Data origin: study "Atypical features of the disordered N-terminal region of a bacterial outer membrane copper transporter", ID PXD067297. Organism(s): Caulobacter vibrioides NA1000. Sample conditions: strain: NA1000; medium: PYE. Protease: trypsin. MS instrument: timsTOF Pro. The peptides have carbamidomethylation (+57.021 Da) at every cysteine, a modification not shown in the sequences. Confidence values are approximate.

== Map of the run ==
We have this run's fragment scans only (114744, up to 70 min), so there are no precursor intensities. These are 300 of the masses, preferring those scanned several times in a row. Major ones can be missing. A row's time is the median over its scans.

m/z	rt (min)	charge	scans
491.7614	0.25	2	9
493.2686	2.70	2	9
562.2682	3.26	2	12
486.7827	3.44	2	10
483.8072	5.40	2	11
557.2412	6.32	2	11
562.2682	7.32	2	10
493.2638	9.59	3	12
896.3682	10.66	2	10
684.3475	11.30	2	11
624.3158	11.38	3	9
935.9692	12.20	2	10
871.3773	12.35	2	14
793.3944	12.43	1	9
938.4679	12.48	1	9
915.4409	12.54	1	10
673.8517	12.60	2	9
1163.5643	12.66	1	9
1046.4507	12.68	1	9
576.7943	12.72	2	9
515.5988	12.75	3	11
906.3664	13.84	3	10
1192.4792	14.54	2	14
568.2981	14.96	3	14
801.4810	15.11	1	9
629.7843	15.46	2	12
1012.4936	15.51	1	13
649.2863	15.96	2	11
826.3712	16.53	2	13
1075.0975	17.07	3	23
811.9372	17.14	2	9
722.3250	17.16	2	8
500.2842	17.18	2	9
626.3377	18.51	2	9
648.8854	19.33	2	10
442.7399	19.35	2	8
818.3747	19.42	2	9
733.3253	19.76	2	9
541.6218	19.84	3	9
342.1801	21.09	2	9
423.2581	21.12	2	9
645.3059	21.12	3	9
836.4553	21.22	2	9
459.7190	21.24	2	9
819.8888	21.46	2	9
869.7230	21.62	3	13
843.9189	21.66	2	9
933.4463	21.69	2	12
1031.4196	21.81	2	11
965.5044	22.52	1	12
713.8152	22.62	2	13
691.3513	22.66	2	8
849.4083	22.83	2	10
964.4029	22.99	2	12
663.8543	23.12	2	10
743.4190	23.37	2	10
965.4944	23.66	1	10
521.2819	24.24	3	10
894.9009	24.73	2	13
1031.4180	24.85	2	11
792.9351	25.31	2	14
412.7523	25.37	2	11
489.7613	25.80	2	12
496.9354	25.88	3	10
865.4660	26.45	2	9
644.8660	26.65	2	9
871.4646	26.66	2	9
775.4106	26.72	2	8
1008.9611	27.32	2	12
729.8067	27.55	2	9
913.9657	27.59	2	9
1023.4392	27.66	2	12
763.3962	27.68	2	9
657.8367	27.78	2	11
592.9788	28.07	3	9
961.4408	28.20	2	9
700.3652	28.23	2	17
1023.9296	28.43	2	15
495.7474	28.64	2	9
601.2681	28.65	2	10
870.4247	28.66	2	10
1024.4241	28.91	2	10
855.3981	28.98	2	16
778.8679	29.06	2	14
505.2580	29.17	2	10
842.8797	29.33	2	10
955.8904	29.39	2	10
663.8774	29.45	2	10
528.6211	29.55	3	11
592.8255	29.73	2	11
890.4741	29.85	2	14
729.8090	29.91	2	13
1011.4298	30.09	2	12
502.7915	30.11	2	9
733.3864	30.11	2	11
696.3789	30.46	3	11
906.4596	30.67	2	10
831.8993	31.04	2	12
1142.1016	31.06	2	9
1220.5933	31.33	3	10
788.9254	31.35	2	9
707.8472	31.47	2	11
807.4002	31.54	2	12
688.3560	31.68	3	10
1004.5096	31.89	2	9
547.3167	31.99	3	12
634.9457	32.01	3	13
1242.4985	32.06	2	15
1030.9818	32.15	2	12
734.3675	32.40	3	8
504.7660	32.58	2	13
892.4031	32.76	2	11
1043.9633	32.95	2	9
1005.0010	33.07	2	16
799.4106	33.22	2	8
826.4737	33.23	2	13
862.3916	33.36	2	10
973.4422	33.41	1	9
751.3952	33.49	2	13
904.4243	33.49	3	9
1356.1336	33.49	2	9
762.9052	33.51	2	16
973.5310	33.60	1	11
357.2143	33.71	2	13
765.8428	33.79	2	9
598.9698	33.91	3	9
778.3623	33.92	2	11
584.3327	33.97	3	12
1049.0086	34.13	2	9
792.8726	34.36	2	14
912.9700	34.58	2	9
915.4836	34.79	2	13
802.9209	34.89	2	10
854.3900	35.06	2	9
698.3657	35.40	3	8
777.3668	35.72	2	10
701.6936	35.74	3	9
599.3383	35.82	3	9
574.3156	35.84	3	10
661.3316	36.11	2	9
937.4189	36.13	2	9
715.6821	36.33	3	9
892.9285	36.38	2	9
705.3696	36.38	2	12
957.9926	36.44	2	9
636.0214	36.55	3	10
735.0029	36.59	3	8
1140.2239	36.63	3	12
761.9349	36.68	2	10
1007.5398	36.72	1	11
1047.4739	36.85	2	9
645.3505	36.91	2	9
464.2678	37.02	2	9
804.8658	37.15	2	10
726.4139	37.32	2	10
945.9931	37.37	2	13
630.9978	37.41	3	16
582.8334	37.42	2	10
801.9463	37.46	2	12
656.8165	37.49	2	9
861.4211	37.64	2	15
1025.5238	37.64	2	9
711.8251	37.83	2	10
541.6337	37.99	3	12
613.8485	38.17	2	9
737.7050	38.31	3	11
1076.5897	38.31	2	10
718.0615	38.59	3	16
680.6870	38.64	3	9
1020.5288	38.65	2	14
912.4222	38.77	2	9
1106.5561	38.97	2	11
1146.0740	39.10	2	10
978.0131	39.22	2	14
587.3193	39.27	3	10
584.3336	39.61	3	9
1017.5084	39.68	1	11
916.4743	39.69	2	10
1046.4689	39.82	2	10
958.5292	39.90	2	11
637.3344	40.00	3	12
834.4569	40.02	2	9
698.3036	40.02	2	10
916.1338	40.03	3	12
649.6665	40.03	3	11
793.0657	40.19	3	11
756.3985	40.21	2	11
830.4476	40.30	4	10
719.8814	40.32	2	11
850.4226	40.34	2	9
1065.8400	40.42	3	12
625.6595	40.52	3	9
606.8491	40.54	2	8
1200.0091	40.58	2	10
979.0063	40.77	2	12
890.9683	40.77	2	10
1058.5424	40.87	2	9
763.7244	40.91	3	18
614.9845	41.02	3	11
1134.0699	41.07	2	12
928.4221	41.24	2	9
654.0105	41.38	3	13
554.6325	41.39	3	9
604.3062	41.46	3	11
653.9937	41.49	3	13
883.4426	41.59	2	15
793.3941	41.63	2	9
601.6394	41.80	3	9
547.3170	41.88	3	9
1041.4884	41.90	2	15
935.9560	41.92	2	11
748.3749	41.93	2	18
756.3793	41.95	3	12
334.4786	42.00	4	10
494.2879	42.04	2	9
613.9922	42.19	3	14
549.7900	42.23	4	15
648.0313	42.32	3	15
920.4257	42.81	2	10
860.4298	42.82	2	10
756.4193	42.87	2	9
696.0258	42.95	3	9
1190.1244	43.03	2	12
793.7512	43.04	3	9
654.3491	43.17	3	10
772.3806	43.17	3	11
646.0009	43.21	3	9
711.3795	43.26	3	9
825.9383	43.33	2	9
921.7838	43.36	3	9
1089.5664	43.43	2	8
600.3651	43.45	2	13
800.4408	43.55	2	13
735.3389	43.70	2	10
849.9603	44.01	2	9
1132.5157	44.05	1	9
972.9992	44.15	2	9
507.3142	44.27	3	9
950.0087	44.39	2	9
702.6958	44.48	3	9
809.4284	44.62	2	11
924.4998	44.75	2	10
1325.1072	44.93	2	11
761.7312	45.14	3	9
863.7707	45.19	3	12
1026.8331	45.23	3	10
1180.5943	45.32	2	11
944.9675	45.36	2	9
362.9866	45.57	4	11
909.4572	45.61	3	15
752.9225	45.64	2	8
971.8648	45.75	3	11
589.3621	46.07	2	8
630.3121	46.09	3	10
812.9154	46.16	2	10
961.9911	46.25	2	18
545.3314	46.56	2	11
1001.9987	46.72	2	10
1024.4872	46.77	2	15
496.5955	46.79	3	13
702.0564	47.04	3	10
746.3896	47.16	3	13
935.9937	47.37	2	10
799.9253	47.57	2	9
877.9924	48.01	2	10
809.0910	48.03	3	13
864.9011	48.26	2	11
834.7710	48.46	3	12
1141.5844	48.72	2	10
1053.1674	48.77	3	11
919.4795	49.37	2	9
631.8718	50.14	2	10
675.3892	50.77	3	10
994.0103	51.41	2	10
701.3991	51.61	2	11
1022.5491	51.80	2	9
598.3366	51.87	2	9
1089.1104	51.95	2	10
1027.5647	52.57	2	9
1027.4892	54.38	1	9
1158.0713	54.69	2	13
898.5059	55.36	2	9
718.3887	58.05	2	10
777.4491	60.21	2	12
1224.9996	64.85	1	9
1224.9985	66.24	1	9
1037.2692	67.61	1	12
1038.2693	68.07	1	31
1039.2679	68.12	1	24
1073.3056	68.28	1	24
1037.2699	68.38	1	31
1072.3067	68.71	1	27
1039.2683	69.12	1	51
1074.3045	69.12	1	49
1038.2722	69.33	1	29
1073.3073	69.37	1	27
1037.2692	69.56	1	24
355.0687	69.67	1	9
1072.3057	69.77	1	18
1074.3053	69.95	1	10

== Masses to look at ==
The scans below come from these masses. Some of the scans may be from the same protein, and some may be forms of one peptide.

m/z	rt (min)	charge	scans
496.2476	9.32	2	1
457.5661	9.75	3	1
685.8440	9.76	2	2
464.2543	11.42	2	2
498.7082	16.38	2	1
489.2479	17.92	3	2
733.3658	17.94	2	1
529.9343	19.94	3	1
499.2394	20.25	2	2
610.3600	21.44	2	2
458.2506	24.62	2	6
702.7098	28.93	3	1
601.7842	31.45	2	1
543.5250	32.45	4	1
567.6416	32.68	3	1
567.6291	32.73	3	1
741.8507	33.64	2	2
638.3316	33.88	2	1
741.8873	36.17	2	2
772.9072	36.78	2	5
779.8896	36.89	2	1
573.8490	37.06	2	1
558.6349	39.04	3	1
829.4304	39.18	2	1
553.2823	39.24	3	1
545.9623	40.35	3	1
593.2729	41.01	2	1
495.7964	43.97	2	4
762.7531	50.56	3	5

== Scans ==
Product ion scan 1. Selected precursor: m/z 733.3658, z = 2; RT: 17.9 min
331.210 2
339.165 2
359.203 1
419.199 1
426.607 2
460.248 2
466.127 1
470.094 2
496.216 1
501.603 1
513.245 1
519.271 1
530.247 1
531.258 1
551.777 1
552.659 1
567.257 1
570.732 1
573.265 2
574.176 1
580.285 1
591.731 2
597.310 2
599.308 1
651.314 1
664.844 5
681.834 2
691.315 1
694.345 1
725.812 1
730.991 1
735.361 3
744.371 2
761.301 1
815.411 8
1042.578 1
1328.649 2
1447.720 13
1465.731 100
Best match: HSAQNIAFHEVGR
Reliability: strong, 90%
Competing matches: none found
Fragment assignments:
- y3, 331.210
- y4, 460.248
- y5, 597.310
- y6, 744.371
- y7, 815.411
- y12, 1328.649
- y12^2, 664.844
- b6, 651.314
- y5-NH3, 580.285

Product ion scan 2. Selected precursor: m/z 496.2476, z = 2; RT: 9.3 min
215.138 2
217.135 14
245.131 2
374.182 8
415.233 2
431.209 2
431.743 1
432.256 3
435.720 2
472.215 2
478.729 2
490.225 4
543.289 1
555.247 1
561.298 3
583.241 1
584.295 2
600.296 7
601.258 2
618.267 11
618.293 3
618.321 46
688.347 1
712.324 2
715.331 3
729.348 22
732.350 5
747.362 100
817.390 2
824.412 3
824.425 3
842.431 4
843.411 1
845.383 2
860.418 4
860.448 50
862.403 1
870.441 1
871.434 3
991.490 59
Best match: MLEGEREK
Reliability: very strong, 99%
Competing matches: none found
Fragment assignments:
- y3, 432.256
- y4, 561.298
- y5, 618.321
- y6, 747.362
- y6^2, 374.182
- y7, 860.448
- b2, 245.131
- b7, 845.383
- y3-NH3, 415.233
- y4-H2O, 543.289
- y6-H2O, 729.348
- y7-H2O, 842.431
- y7-NH3, 843.411
- a2, 217.135
- a7, 817.390
- p, 991.490
- EGER internal, 472.215

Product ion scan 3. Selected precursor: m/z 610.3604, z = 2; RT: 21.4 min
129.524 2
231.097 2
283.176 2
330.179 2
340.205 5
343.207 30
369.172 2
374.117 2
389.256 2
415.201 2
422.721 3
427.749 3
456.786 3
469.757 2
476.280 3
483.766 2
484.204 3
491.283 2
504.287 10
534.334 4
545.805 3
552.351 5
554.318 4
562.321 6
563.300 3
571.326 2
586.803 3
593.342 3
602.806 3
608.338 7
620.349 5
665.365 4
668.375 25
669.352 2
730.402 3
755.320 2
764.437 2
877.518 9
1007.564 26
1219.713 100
Best match: LVGPGKPLDPAR
Reliability: strong, 90%
Competing matches: none found
Fragment assignments:
- y3, 343.207
- y5, 571.326
- y6, 668.375
- y10, 1007.564
- y10^2, 504.287
- b6, 552.351
- b9, 877.518
- b6-H2O, 534.334
- p, 1219.713
- PGK internal, 283.176
- PGKPLD internal, 608.338

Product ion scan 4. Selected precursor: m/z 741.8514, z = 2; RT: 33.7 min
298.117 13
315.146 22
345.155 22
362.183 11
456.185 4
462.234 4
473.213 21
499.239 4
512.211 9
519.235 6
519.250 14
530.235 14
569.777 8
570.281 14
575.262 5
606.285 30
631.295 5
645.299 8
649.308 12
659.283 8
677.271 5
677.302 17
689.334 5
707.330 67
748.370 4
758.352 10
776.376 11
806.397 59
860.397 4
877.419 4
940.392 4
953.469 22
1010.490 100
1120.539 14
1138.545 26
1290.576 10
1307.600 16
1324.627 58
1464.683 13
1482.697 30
Best match: SAWQGFVTSGDATR
Reliability: very strong, 99%
Competing matches: none found
Fragment assignments:
- y4, 462.234
- y5, 519.250
- y6, 606.285
- y7, 707.330
- y8, 806.397
- y9, 953.469
- y10, 1010.490
- y11, 1138.545
- y11^2, 569.777
- y12, 1324.627
- b3, 345.155
- b4, 473.213
- b5, 530.235
- b6, 677.302
- b7, 776.376
- b8, 877.419
- y11-H2O, 1120.539
- y12-NH3, 1307.600
- b4-NH3, 456.185
- b7-H2O, 758.352
- b8-NH3, 860.397
- b13-H2O, 1290.576
- a6, 649.308
- p, 1482.697
- WQ internal, 315.146
- WQGF internal, 519.235

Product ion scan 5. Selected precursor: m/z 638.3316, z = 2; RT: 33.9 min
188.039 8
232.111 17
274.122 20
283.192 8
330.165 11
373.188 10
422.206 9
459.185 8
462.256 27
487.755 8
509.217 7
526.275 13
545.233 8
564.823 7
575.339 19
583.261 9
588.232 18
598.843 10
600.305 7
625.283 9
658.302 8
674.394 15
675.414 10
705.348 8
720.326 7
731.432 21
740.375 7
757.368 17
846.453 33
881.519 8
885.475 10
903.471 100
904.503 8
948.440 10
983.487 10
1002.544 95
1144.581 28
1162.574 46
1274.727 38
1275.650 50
Best match: LCVGDGVITDVK
Reliability: very strong, 99%
Competing matches: none found
Fragment assignments:
- y4, 462.256
- y5, 575.339
- y7, 731.432
- y8, 846.453
- y9, 903.471
- y10, 1002.544
- y11, 1162.574
- b2, 274.122
- b3, 373.188
- b5, 545.233
- y9-H2O, 885.475
- y11-H2O, 1144.581
- p, 1275.650
- ITD internal, 330.165

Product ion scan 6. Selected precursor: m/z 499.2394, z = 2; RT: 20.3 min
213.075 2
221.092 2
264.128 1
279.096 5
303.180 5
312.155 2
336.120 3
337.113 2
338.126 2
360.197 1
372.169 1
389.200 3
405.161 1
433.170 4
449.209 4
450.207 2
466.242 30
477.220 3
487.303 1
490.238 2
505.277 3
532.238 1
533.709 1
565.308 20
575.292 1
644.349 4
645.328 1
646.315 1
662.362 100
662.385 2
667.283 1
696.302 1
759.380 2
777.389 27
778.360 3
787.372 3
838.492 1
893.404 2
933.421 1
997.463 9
Best match: GYDPVYGAR
Reliability: very strong, 99%
Competing matches: none found
Fragment assignments:
- y3, 303.180
- y4, 466.242
- y5, 565.308
- y6, 662.362
- y7, 777.389
- y7^2, 389.200
- b2, 221.092
- b3, 336.120
- b4, 433.170
- b5, 532.238
- y4-NH3, 449.209
- y6-NH3, 645.328
- y7-H2O, 759.380
- p-H2O^2, 490.238
- YD internal, 279.096
- DPV internal, 312.155

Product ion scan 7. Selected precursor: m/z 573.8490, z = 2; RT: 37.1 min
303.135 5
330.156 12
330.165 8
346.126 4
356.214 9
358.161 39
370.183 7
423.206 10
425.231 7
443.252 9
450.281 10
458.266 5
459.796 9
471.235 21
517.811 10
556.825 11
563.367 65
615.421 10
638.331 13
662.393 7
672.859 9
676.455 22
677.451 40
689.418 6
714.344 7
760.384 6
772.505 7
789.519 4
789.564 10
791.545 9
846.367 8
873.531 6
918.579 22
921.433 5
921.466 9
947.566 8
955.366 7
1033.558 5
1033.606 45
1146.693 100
Best match: IDEIILFKR
Reliability: very strong, 99%
Competing matches: none found
Fragment assignments:
- y3, 450.281
- y4, 563.367
- y5, 676.455
- y7, 918.579
- y7^2, 459.796
- y8, 1033.606
- b3, 358.161
- y6-NH3, 772.505
- a3, 330.165
- p, 1146.693

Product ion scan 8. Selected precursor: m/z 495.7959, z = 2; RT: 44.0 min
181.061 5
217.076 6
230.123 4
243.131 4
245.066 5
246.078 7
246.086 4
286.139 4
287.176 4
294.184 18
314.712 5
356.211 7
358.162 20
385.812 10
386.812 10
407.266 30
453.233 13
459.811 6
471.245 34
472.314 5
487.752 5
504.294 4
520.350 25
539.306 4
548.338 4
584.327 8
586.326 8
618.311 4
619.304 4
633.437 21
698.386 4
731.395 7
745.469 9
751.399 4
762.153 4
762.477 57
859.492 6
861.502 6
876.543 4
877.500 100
Relative to scan 7, the neutral mass is about 156.11 Da lighter. Shared peaks include that scan's b3. Moved by the same mass: scan 7's y3 to 294.184 (y2 here), y4 to 407.266 (y3 here), y5 to 520.350 (y4 here), y7 to 762.477 (y6 here), y8 to 877.500 (y7 here).
Best match: IDEIILFK
Reliability: very strong, 99%
Competing matches: none found
Fragment assignments:
- y2, 294.184
- y3, 407.266
- y4, 520.350
- y5, 633.437
- y6, 762.477
- y7, 877.500
- b3, 358.162
- b4, 471.245
- b5, 584.327
- y7-H2O, 859.492
- b4-H2O, 453.233

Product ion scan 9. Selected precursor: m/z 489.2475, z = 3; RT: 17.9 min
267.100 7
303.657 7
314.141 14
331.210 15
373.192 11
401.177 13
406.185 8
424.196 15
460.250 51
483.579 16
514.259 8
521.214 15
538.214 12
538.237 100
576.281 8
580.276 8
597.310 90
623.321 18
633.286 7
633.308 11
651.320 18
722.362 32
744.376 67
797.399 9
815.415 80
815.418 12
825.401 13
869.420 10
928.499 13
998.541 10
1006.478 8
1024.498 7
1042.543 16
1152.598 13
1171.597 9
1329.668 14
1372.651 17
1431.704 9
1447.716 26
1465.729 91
Same neutral mass as scan 1, in a different charge state and at about the same time. The peaks in common include scan 1's b6, y3, y4, y5, y6 and y7.
Best match: HSAQNIAFHEVGR
Reliability: very strong, 99%
Competing matches: none found
Fragment assignments:
- y3, 331.210
- y4, 460.250
- y5, 597.310
- y6, 744.376
- y7, 815.415
- y8, 928.499
- y9, 1042.543
- b4, 424.196
- b5, 538.237
- b6, 651.320
- b7, 722.362
- b8, 869.420
- b9, 1006.478
- y5-NH3, 580.276
- y7-H2O, 797.399
- y10-H2O, 1152.598
- b4-H2O, 406.185
- b5-NH3, 521.214
- b6-H2O, 633.308
- a6, 623.321
- p-NH3^3, 483.579
- p, 1465.729
- SAQN internal, 401.177

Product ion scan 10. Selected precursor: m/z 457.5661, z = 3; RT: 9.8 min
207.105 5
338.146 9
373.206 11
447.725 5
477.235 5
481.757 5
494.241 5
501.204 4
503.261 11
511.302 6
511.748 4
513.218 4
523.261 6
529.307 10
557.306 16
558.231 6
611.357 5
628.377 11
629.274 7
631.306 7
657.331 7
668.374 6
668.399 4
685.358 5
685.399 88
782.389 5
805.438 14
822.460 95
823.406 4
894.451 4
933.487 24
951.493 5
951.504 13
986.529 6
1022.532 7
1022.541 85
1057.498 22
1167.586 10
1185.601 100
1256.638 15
Best match: GGAYAEHGVRPEK
Reliability: very strong, 99%
Competing matches: none found
Fragment assignments:
- y3, 373.206
- y4, 529.307
- y5, 628.377
- y6, 685.399
- y7, 822.460
- y8, 951.504
- y9, 1022.541
- y10, 1185.601
- y11, 1256.638
- y12^2, 657.331
- y4-H2O, 511.302
- y5-NH3, 611.357
- y6-NH3, 668.374
- y7-NH3, 805.438
- y8-H2O, 933.487
- y9-NH3^2, 503.261
- y10-H2O, 1167.586
- AEH internal, 338.146

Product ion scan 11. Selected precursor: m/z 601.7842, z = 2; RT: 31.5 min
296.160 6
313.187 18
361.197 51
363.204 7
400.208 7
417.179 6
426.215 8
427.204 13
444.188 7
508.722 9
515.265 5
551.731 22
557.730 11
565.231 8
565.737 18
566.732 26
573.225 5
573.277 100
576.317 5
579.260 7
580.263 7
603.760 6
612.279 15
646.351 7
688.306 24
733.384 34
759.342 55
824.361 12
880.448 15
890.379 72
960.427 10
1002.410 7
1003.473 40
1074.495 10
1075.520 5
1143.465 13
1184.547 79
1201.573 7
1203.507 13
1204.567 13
Best match: QAIMADPDWR
Reliability: very strong, 99%
Competing matches: none found
Fragment assignments:
- y2, 361.197
- y4, 573.277
- y5, 688.306
- y6, 759.342
- y7, 890.379
- y8, 1003.473
- y9, 1074.495
- b3, 313.187
- b5, 515.265
- b3-NH3, 296.160
- b4-H2O, 426.215
- b4-NH3, 427.204
- b6-H2O, 612.279
- b8-H2O, 824.361

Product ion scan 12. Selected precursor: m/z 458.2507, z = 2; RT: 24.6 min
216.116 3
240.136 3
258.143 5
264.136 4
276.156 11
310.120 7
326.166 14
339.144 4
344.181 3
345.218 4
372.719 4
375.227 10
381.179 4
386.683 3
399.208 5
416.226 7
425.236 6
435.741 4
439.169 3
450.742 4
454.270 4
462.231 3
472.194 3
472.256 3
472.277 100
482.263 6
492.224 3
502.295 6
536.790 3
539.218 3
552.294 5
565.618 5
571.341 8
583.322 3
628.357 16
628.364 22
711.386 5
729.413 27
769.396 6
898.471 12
Best match: WTGVPVEK
Reliability: very strong, 99%
Competing matches: none found
Fragment assignments:
- y2, 276.156
- y3, 375.227
- y4, 472.277
- y5, 571.341
- y6, 628.364
- y7, 729.413
- b7, 769.396
- y2-H2O, 258.143
- y4-H2O, 454.270

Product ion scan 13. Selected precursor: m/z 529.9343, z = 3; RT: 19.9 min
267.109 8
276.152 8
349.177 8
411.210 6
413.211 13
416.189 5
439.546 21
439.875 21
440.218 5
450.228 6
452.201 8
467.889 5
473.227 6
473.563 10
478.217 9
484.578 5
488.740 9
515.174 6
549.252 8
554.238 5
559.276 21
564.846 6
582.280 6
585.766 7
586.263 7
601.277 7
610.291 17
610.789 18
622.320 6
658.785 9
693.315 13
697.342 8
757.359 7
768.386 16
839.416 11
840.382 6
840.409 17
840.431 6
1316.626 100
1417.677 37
Best match: GLTPGWHAAHFHEK
Reliability: very strong, 99%
Competing matches: none found
Fragment assignments:
- y2, 276.152
- y3, 413.211
- y5, 697.342
- y5^2, 349.177
- y6, 768.386
- y7, 839.416
- y8^2, 488.740
- y10^2, 610.291
- y11, 1316.626
- y11^3, 439.546
- y12, 1417.677
- y12^3, 473.227
- y7-H2O^2, 411.210
- y13-NH3^2, 757.359
- HE internal, 267.109
- GWHA internal, 452.201
- PGWH internal, 478.217
- y10^2 iso1, 610.789

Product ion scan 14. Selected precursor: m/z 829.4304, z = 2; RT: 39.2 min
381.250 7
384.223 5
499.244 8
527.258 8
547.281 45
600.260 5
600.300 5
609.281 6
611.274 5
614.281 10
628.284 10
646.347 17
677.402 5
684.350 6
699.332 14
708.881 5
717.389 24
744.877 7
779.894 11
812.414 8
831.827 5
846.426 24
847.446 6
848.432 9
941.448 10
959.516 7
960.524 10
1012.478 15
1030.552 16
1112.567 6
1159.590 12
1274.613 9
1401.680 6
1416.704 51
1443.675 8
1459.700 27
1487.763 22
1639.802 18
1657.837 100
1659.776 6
Best match: VVGQDEALEAVSDAVR
Reliability: strong, 90%
Competing matches: none found
Fragment assignments:
- y5, 547.281
- y6, 646.347
- y7, 717.389
- y8, 846.426
- y9, 959.516
- y10, 1030.552
- y11, 1159.590
- y12, 1274.613
- y14, 1459.700
- y15^2, 779.894
- b4, 384.223
- b5, 499.244
- b6, 628.284
- b7, 699.332
- b8, 812.414
- b9, 941.448
- b10, 1012.478
- b6-NH3, 611.274
- a6, 600.300
- p, 1657.837

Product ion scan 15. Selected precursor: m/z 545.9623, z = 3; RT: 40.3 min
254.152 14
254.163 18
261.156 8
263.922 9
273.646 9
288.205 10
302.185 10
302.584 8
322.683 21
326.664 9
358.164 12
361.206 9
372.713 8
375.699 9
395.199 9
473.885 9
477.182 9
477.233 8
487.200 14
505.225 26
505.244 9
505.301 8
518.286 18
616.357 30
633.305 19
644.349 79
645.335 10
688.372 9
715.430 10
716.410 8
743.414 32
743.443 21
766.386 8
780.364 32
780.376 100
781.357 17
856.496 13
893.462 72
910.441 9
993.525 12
Best match: RPYQVVLFDEIEK
Reliability: very strong, 99%
Competing matches: none found
Fragment assignments:
- y4, 518.286
- y5, 633.305
- y6, 780.376
- y7, 893.462
- b2, 254.163
- b5, 644.349
- b5^2, 322.683
- b6, 743.414
- b7, 856.496
- a5, 616.357
- DEIE internal, 487.200
- LFDE internal, 505.225

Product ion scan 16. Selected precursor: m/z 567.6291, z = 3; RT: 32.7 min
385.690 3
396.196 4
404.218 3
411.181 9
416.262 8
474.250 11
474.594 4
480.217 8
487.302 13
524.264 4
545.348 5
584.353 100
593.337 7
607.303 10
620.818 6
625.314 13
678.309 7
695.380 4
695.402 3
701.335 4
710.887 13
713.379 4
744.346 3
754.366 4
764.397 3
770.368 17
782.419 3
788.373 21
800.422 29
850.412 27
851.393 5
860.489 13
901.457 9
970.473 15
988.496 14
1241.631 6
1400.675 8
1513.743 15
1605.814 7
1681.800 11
Best match: MAAHITYLSEPALQR
Reliability: very strong, 99%
Competing matches: none found
Fragment assignments:
- y3, 416.262
- y4, 487.302
- y5, 584.353
- y7, 800.422
- b4, 411.181
- b5, 524.264
- b6, 625.314
- b7, 788.373
- b8, 901.457
- b9, 988.496
- y6-H2O, 695.380
- y7-H2O, 782.419
- b6-H2O, 607.303
- b7-H2O, 770.368
- b7-H2O^2, 385.690
- b9-H2O, 970.473

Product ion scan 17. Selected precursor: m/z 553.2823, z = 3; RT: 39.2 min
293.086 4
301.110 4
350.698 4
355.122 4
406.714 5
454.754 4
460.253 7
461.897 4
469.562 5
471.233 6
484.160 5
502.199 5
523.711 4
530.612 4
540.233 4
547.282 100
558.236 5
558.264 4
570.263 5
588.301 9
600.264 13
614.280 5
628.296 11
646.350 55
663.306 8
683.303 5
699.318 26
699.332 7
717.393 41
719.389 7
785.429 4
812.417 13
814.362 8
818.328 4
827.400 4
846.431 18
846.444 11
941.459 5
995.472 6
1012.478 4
Same neutral mass as scan 14, in a different charge state and at about the same time. Shared peaks include that scan's b6, b7, b8, b9, y5, y6, y7 and y8.
Best match: VVGQDEALEAVSDAVR
Reliability: strong, 90%
Competing matches: none found
Fragment assignments:
- y4, 460.253
- y5, 547.282
- y6, 646.350
- y7, 717.393
- y8, 846.431
- b6, 628.296
- b7, 699.332
- b8, 812.417
- b9, 941.459
- b10-NH3, 995.472

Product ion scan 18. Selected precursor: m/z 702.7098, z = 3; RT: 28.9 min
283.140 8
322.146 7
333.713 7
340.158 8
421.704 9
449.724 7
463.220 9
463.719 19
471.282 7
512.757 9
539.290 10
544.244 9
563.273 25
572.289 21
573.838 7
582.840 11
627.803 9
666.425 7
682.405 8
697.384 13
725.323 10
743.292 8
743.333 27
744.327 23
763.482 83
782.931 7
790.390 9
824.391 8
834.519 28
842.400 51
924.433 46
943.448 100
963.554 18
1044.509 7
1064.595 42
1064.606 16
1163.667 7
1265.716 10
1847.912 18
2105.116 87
Best match: AGDGKDAGAVTVTEAPHGVLLK
Reliability: strong, 90%
Competing matches: none found
Fragment assignments:
- y6, 666.425
- y6^2, 333.713
- y7, 763.482
- y8, 834.519
- y9, 963.554
- y10, 1064.606
- y11, 1163.667
- y13^2, 682.405
- b6, 544.244
- b9, 743.333
- b10, 842.400
- b10^2, 421.704
- b11, 943.448
- b13^2, 572.289
- y11-NH3^2, 573.838
- b9-H2O, 725.323
- b10-H2O, 824.391
- b11-H2O^2, 463.220
- b11-NH3^2, 463.719
- b12-H2O^2, 512.757
- b13-H2O^2, 563.273
- b14-H2O^2, 627.803

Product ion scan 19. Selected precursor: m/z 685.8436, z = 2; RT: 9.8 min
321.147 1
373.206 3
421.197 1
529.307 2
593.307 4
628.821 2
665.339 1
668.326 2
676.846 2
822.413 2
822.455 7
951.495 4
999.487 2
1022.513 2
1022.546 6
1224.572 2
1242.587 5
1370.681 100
Same neutral mass as scan 10, at another charge and at about the same time. The peaks in common include scan 10's y3, y4, y7 and y8.
Best match: GGAYAEHGVRPEK
Reliability: very strong, 99%
Competing matches: none found
Fragment assignments:
- y3, 373.206
- y4, 529.307
- y7, 822.455
- y8, 951.495
- y10^2, 593.307
- y11^2, 628.821
- b12, 1224.572
- p, 1370.681

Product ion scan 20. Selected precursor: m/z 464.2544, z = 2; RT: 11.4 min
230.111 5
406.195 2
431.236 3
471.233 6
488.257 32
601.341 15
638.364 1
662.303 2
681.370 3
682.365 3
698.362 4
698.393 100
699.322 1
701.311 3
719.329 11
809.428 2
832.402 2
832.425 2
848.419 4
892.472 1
Best match: TQPIGGAGAR
Reliability: very strong, 99%
Competing matches: none found
Fragment assignments:
- y5, 431.236
- y6, 488.257
- y7, 601.341
- y8, 698.393
- b2, 230.111
- y6-NH3, 471.233
- y8-NH3, 681.370
- y9-NH3, 809.428

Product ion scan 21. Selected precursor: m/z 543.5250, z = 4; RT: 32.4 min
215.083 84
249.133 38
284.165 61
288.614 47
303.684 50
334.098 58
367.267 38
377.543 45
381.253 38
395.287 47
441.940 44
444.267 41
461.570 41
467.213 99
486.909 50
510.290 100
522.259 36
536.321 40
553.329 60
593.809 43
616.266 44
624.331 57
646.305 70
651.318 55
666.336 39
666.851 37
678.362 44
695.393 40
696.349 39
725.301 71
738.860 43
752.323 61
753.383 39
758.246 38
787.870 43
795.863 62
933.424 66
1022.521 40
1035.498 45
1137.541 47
Best match: PALLDADGSSIVVHANPDDHK
Reliability: moderate, 75%
Competing matches: none found
Fragment assignments:
- y8, 933.424
- y8^2, 467.213
- y12^2, 666.336
- y15^2, 795.863
- b5, 510.290
- b7, 696.349
- b8, 753.383
- b11-H2O, 1022.521

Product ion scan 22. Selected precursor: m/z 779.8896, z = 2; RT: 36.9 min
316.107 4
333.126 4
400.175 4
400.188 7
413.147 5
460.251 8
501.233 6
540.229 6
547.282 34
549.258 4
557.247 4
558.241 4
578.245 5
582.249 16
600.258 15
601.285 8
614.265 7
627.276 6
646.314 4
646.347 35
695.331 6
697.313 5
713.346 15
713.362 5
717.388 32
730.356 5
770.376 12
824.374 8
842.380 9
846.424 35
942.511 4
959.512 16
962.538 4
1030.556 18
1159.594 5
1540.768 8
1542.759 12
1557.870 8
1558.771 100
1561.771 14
Against scan 17, this peptide measures about 99.06 Da lighter. Recurring here: that scan's y4, y5, y6, y7 and y8. Shifted by that mass: that scan's b7 to 600.258 (b6 here), b8 to 713.346 (b7 here), b9 to 842.380 (b8 here).
Best match: VGQDEALEAVSDAVR
Reliability: very strong, 99%
Competing matches: none found
Fragment assignments:
- y4, 460.251
- y5, 547.282
- y6, 646.347
- y7, 717.388
- y8, 846.424
- y9, 959.512
- y10, 1030.556
- y11, 1159.594
- y14^2, 730.356
- b4, 400.188
- b6, 600.258
- b7, 713.346
- b8, 842.380
- b6-H2O, 582.249
- b7-H2O, 695.331
- b8-H2O, 824.374
- p, 1558.771

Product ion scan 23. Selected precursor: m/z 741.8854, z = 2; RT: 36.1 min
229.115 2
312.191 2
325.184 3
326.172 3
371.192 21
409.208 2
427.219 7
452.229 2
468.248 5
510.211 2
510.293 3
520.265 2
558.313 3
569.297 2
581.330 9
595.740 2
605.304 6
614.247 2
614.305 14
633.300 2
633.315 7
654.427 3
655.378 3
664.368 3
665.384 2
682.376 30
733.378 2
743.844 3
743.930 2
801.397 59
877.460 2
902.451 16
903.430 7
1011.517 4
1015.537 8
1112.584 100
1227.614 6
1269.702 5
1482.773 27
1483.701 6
Best match: AALDPITPAGGGTWR
Reliability: strong, 90%
Competing matches: none found
Fragment assignments:
- y6, 633.315
- y8, 801.397
- y9, 902.451
- y10, 1015.537
- y11, 1112.584
- y12, 1227.614
- y12^2, 614.305
- b4, 371.192
- b5, 468.248
- b6, 581.330
- b7, 682.376
- y12-H2O^2, 605.304
- b7-H2O, 664.368
- p-NH3^2, 733.378
- p, 1482.773
- PIT internal, 312.191
- LDP internal, 326.172
- DPIT internal, 427.219

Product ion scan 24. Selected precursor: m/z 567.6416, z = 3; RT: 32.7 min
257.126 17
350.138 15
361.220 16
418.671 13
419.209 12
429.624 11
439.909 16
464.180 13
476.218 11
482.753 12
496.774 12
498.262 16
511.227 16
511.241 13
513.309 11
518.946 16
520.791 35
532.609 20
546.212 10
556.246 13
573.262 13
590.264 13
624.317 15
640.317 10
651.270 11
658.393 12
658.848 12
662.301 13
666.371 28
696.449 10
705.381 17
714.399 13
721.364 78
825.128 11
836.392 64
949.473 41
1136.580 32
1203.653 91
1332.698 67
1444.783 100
Best match: AGQIQYGEIPALERR
Reliability: weak, 60%
Competing matches: none found
Fragment assignments:
- y9^2, 520.791
- y10, 1203.653
- y12, 1444.783
- b3, 257.126
- b5, 498.262
- y12-NH3^2, 714.399

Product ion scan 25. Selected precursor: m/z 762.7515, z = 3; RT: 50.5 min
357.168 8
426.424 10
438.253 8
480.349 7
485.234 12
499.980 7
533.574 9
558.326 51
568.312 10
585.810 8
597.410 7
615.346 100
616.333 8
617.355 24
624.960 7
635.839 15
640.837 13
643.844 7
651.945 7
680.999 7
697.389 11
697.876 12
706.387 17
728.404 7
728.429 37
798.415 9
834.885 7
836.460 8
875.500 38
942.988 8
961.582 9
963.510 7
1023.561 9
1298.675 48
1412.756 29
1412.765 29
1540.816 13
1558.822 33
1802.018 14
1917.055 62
Best match: AGLQDPSKPIGSFLFLGPTGVGK
Reliability: strong, 90%
Competing matches: none found
Fragment assignments:
- y6, 558.326
- y7, 615.346
- y8, 728.429
- y9, 875.500
- y9^2, 438.253
- y18, 1802.018
- y19, 1917.055
- b5, 485.234
- b13, 1298.675
- b14^2, 706.387
- b15, 1558.822
- b16^2, 836.460
- b13-H2O^2, 640.837
- b14-NH3^2, 697.876
- b15-H2O, 1540.816

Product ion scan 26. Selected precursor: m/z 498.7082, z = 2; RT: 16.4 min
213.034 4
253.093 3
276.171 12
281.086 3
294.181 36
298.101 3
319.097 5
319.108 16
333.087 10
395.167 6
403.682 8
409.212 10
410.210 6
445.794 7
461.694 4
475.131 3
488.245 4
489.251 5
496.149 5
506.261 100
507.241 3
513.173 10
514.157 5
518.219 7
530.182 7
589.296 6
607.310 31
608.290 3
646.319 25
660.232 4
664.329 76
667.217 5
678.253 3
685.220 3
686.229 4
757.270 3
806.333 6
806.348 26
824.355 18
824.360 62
Best match: GDCGTPDFK
Reliability: very strong, 99%
Competing matches: none found
Fragment assignments:
- y2, 294.181
- y3, 409.212
- y4, 506.261
- y5, 607.310
- y6, 664.329
- y7, 824.360
- b3, 333.087
- y2-H2O, 276.171
- y5-H2O, 589.296
- y6-H2O, 646.319
- y7-H2O, 806.348
- y7-H2O^2, 403.682
- b7-H2O, 685.220
- CGT internal, 319.108

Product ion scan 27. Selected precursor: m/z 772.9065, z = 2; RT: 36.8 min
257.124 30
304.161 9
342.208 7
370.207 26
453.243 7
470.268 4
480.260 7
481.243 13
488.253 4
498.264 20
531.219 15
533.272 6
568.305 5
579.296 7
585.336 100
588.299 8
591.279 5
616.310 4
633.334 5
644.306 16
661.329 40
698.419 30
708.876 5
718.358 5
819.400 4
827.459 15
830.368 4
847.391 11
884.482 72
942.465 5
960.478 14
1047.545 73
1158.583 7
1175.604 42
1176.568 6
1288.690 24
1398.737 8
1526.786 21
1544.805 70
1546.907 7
Best match: AGQIQYGEIPALER
Reliability: very strong, 99%
Competing matches: none found
Fragment assignments:
- y2, 304.161
- y5, 585.336
- y6, 698.419
- y7, 827.459
- y8, 884.482
- y9, 1047.545
- y10, 1175.604
- y10^2, 588.299
- y11, 1288.690
- y12^2, 708.876
- b3, 257.124
- b4, 370.207
- b5, 498.264
- b6, 661.329
- b7, 718.358
- b8, 847.391
- b9, 960.478
- y4-H2O, 470.268
- y5-NH3, 568.305
- y10-NH3, 1158.583
- y10-H2O^2, 579.296
- y12-H2O, 1398.737
- b5-H2O, 480.260
- b5-NH3, 481.243
- b6-NH3, 644.306
- b8-NH3, 830.368
- b9-H2O, 942.465
- a6, 633.334
- a8, 819.400
- p, 1544.805
- QIQY internal, 533.272

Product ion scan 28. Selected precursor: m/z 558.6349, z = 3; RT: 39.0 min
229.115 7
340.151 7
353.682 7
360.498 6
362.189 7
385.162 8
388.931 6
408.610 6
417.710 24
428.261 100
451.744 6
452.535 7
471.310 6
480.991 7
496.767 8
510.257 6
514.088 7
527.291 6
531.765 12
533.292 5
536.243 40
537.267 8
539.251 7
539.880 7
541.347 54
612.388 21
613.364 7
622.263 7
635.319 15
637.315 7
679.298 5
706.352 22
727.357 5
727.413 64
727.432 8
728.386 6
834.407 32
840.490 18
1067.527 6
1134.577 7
Best match: PSHDVVAQLDALGVPR
Reliability: very strong, 99%
Competing matches: none found
Fragment assignments:
- y4, 428.261
- y5, 541.347
- y6, 612.388
- y7, 727.413
- y8, 840.490
- b5, 536.243
- b6, 635.319
- b7, 706.352
- b7^2, 353.682
- b8, 834.407
- b8^2, 417.710
- b10^2, 531.765

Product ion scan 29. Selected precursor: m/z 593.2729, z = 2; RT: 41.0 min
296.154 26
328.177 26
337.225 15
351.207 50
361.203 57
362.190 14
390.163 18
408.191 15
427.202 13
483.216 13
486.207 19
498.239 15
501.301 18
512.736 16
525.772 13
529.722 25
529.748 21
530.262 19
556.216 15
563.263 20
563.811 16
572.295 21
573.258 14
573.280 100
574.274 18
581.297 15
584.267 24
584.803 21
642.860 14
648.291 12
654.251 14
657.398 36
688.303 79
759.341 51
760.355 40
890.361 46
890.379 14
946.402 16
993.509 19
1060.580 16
Against scan 11, the neutral mass is about 17.02 Da lighter. Shared peaks include scan 11's y2, y4, y5, y6 and y7. Moved by the same mass: scan 11's b5 to 498.239.
Best match: (-17.03)-QAIMADPDWR
Reliability: very strong, 99%
Competing matches: none found
Fragment assignments:
- y2, 361.203
- y4, 573.280
- y5, 688.303
- y6, 759.341
- y7, 890.379
- b4, 427.202
- b5, 498.239
- p-H2O^2, 584.267

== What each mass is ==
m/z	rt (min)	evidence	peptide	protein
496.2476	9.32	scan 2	MLEGEREK	clpB
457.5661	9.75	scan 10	GGAYAEHGVRPEK	metXA
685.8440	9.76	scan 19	GGAYAEHGVRPEK	metXA
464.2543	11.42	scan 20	TQPIGGAGAR	sodC
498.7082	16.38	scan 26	GDCGTPDFK	sodC
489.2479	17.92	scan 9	HSAQNIAFHEVGR	metXA
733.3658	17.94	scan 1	HSAQNIAFHEVGR	metXA
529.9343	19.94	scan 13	GLTPGWHAAHFHEK	sodC
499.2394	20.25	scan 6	GYDPVYGAR	clpB
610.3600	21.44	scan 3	LVGPGKPLDPAR	metXA
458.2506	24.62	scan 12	WTGVPVEK	clpB
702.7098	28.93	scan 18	AGDGKDAGAVTVTEAPHGVLLK	sodC
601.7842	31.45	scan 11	QAIMADPDWR	metXA
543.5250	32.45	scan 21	PALLDADGSSIVVHANPDDHK (uncertain)	sodC, if the peptide is right
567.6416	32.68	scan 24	AGQIQYGEIPALERR (uncertain)	clpB, if the peptide is right
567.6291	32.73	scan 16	MAAHITYLSEPALQR	metXA
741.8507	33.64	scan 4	SAWQGFVTSGDATR	HAD superfamily sugar phosphatase (A0A0H3C7P2)
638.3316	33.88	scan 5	LCVGDGVITDVK	HAD superfamily sugar phosphatase (A0A0H3C7P2)
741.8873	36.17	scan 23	AALDPITPAGGGTWR	metXA
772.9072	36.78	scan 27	AGQIQYGEIPALER	clpB
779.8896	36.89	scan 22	VGQDEALEAVSDAVR	clpB
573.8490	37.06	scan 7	IDEIILFKR	clpB
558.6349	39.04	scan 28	PSHDVVAQLDALGVPR	HAD superfamily sugar phosphatase (A0A0H3C7P2)
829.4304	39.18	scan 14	VVGQDEALEAVSDAVR	clpB
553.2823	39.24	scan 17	VVGQDEALEAVSDAVR	clpB
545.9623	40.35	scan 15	RPYQVVLFDEIEK	clpB
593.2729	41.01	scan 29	(-17.03)-QAIMADPDWR	metXA
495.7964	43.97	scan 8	IDEIILFK	clpB
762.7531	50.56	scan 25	AGLQDPSKPIGSFLFLGPTGVGK	clpB

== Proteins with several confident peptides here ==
- Scans 1, 3, 9, 10, 11, 16, 19, 23 and 29: 6 peptides of Homoserine O-acetyltransferase (metXA, B8GZZ0). These scans cover residues 2-16, 80-91, 184-219 and 226-240 of its 382 residues.
- Scans 2, 6, 7, 8, 12, 14, 15, 17, 22, 25 and 27: 10 peptides of Chaperone protein ClpB (clpB, Q9A9T4). These scans cover residues 498-511, 541-556, 568-583, 587-609, 667-679, 755-763 and 805-813 of its 859 residues. Scan 24 may belong here too.
- Scans 4, 5 and 28: 3 peptides of HAD superfamily sugar phosphatase (CCNA_00742, A0A0H3C7P2). These scans cover residues 59-88 and 222-233 of its 286 residues.
- Scans 13, 18, 20 and 26: 4 peptides of Superoxide dismutase [Cu-Zn] (sodC, P20379). These scans cover residues 33-54, 59-81 and 158-167 of its 174 residues. Scan 21 may belong here too.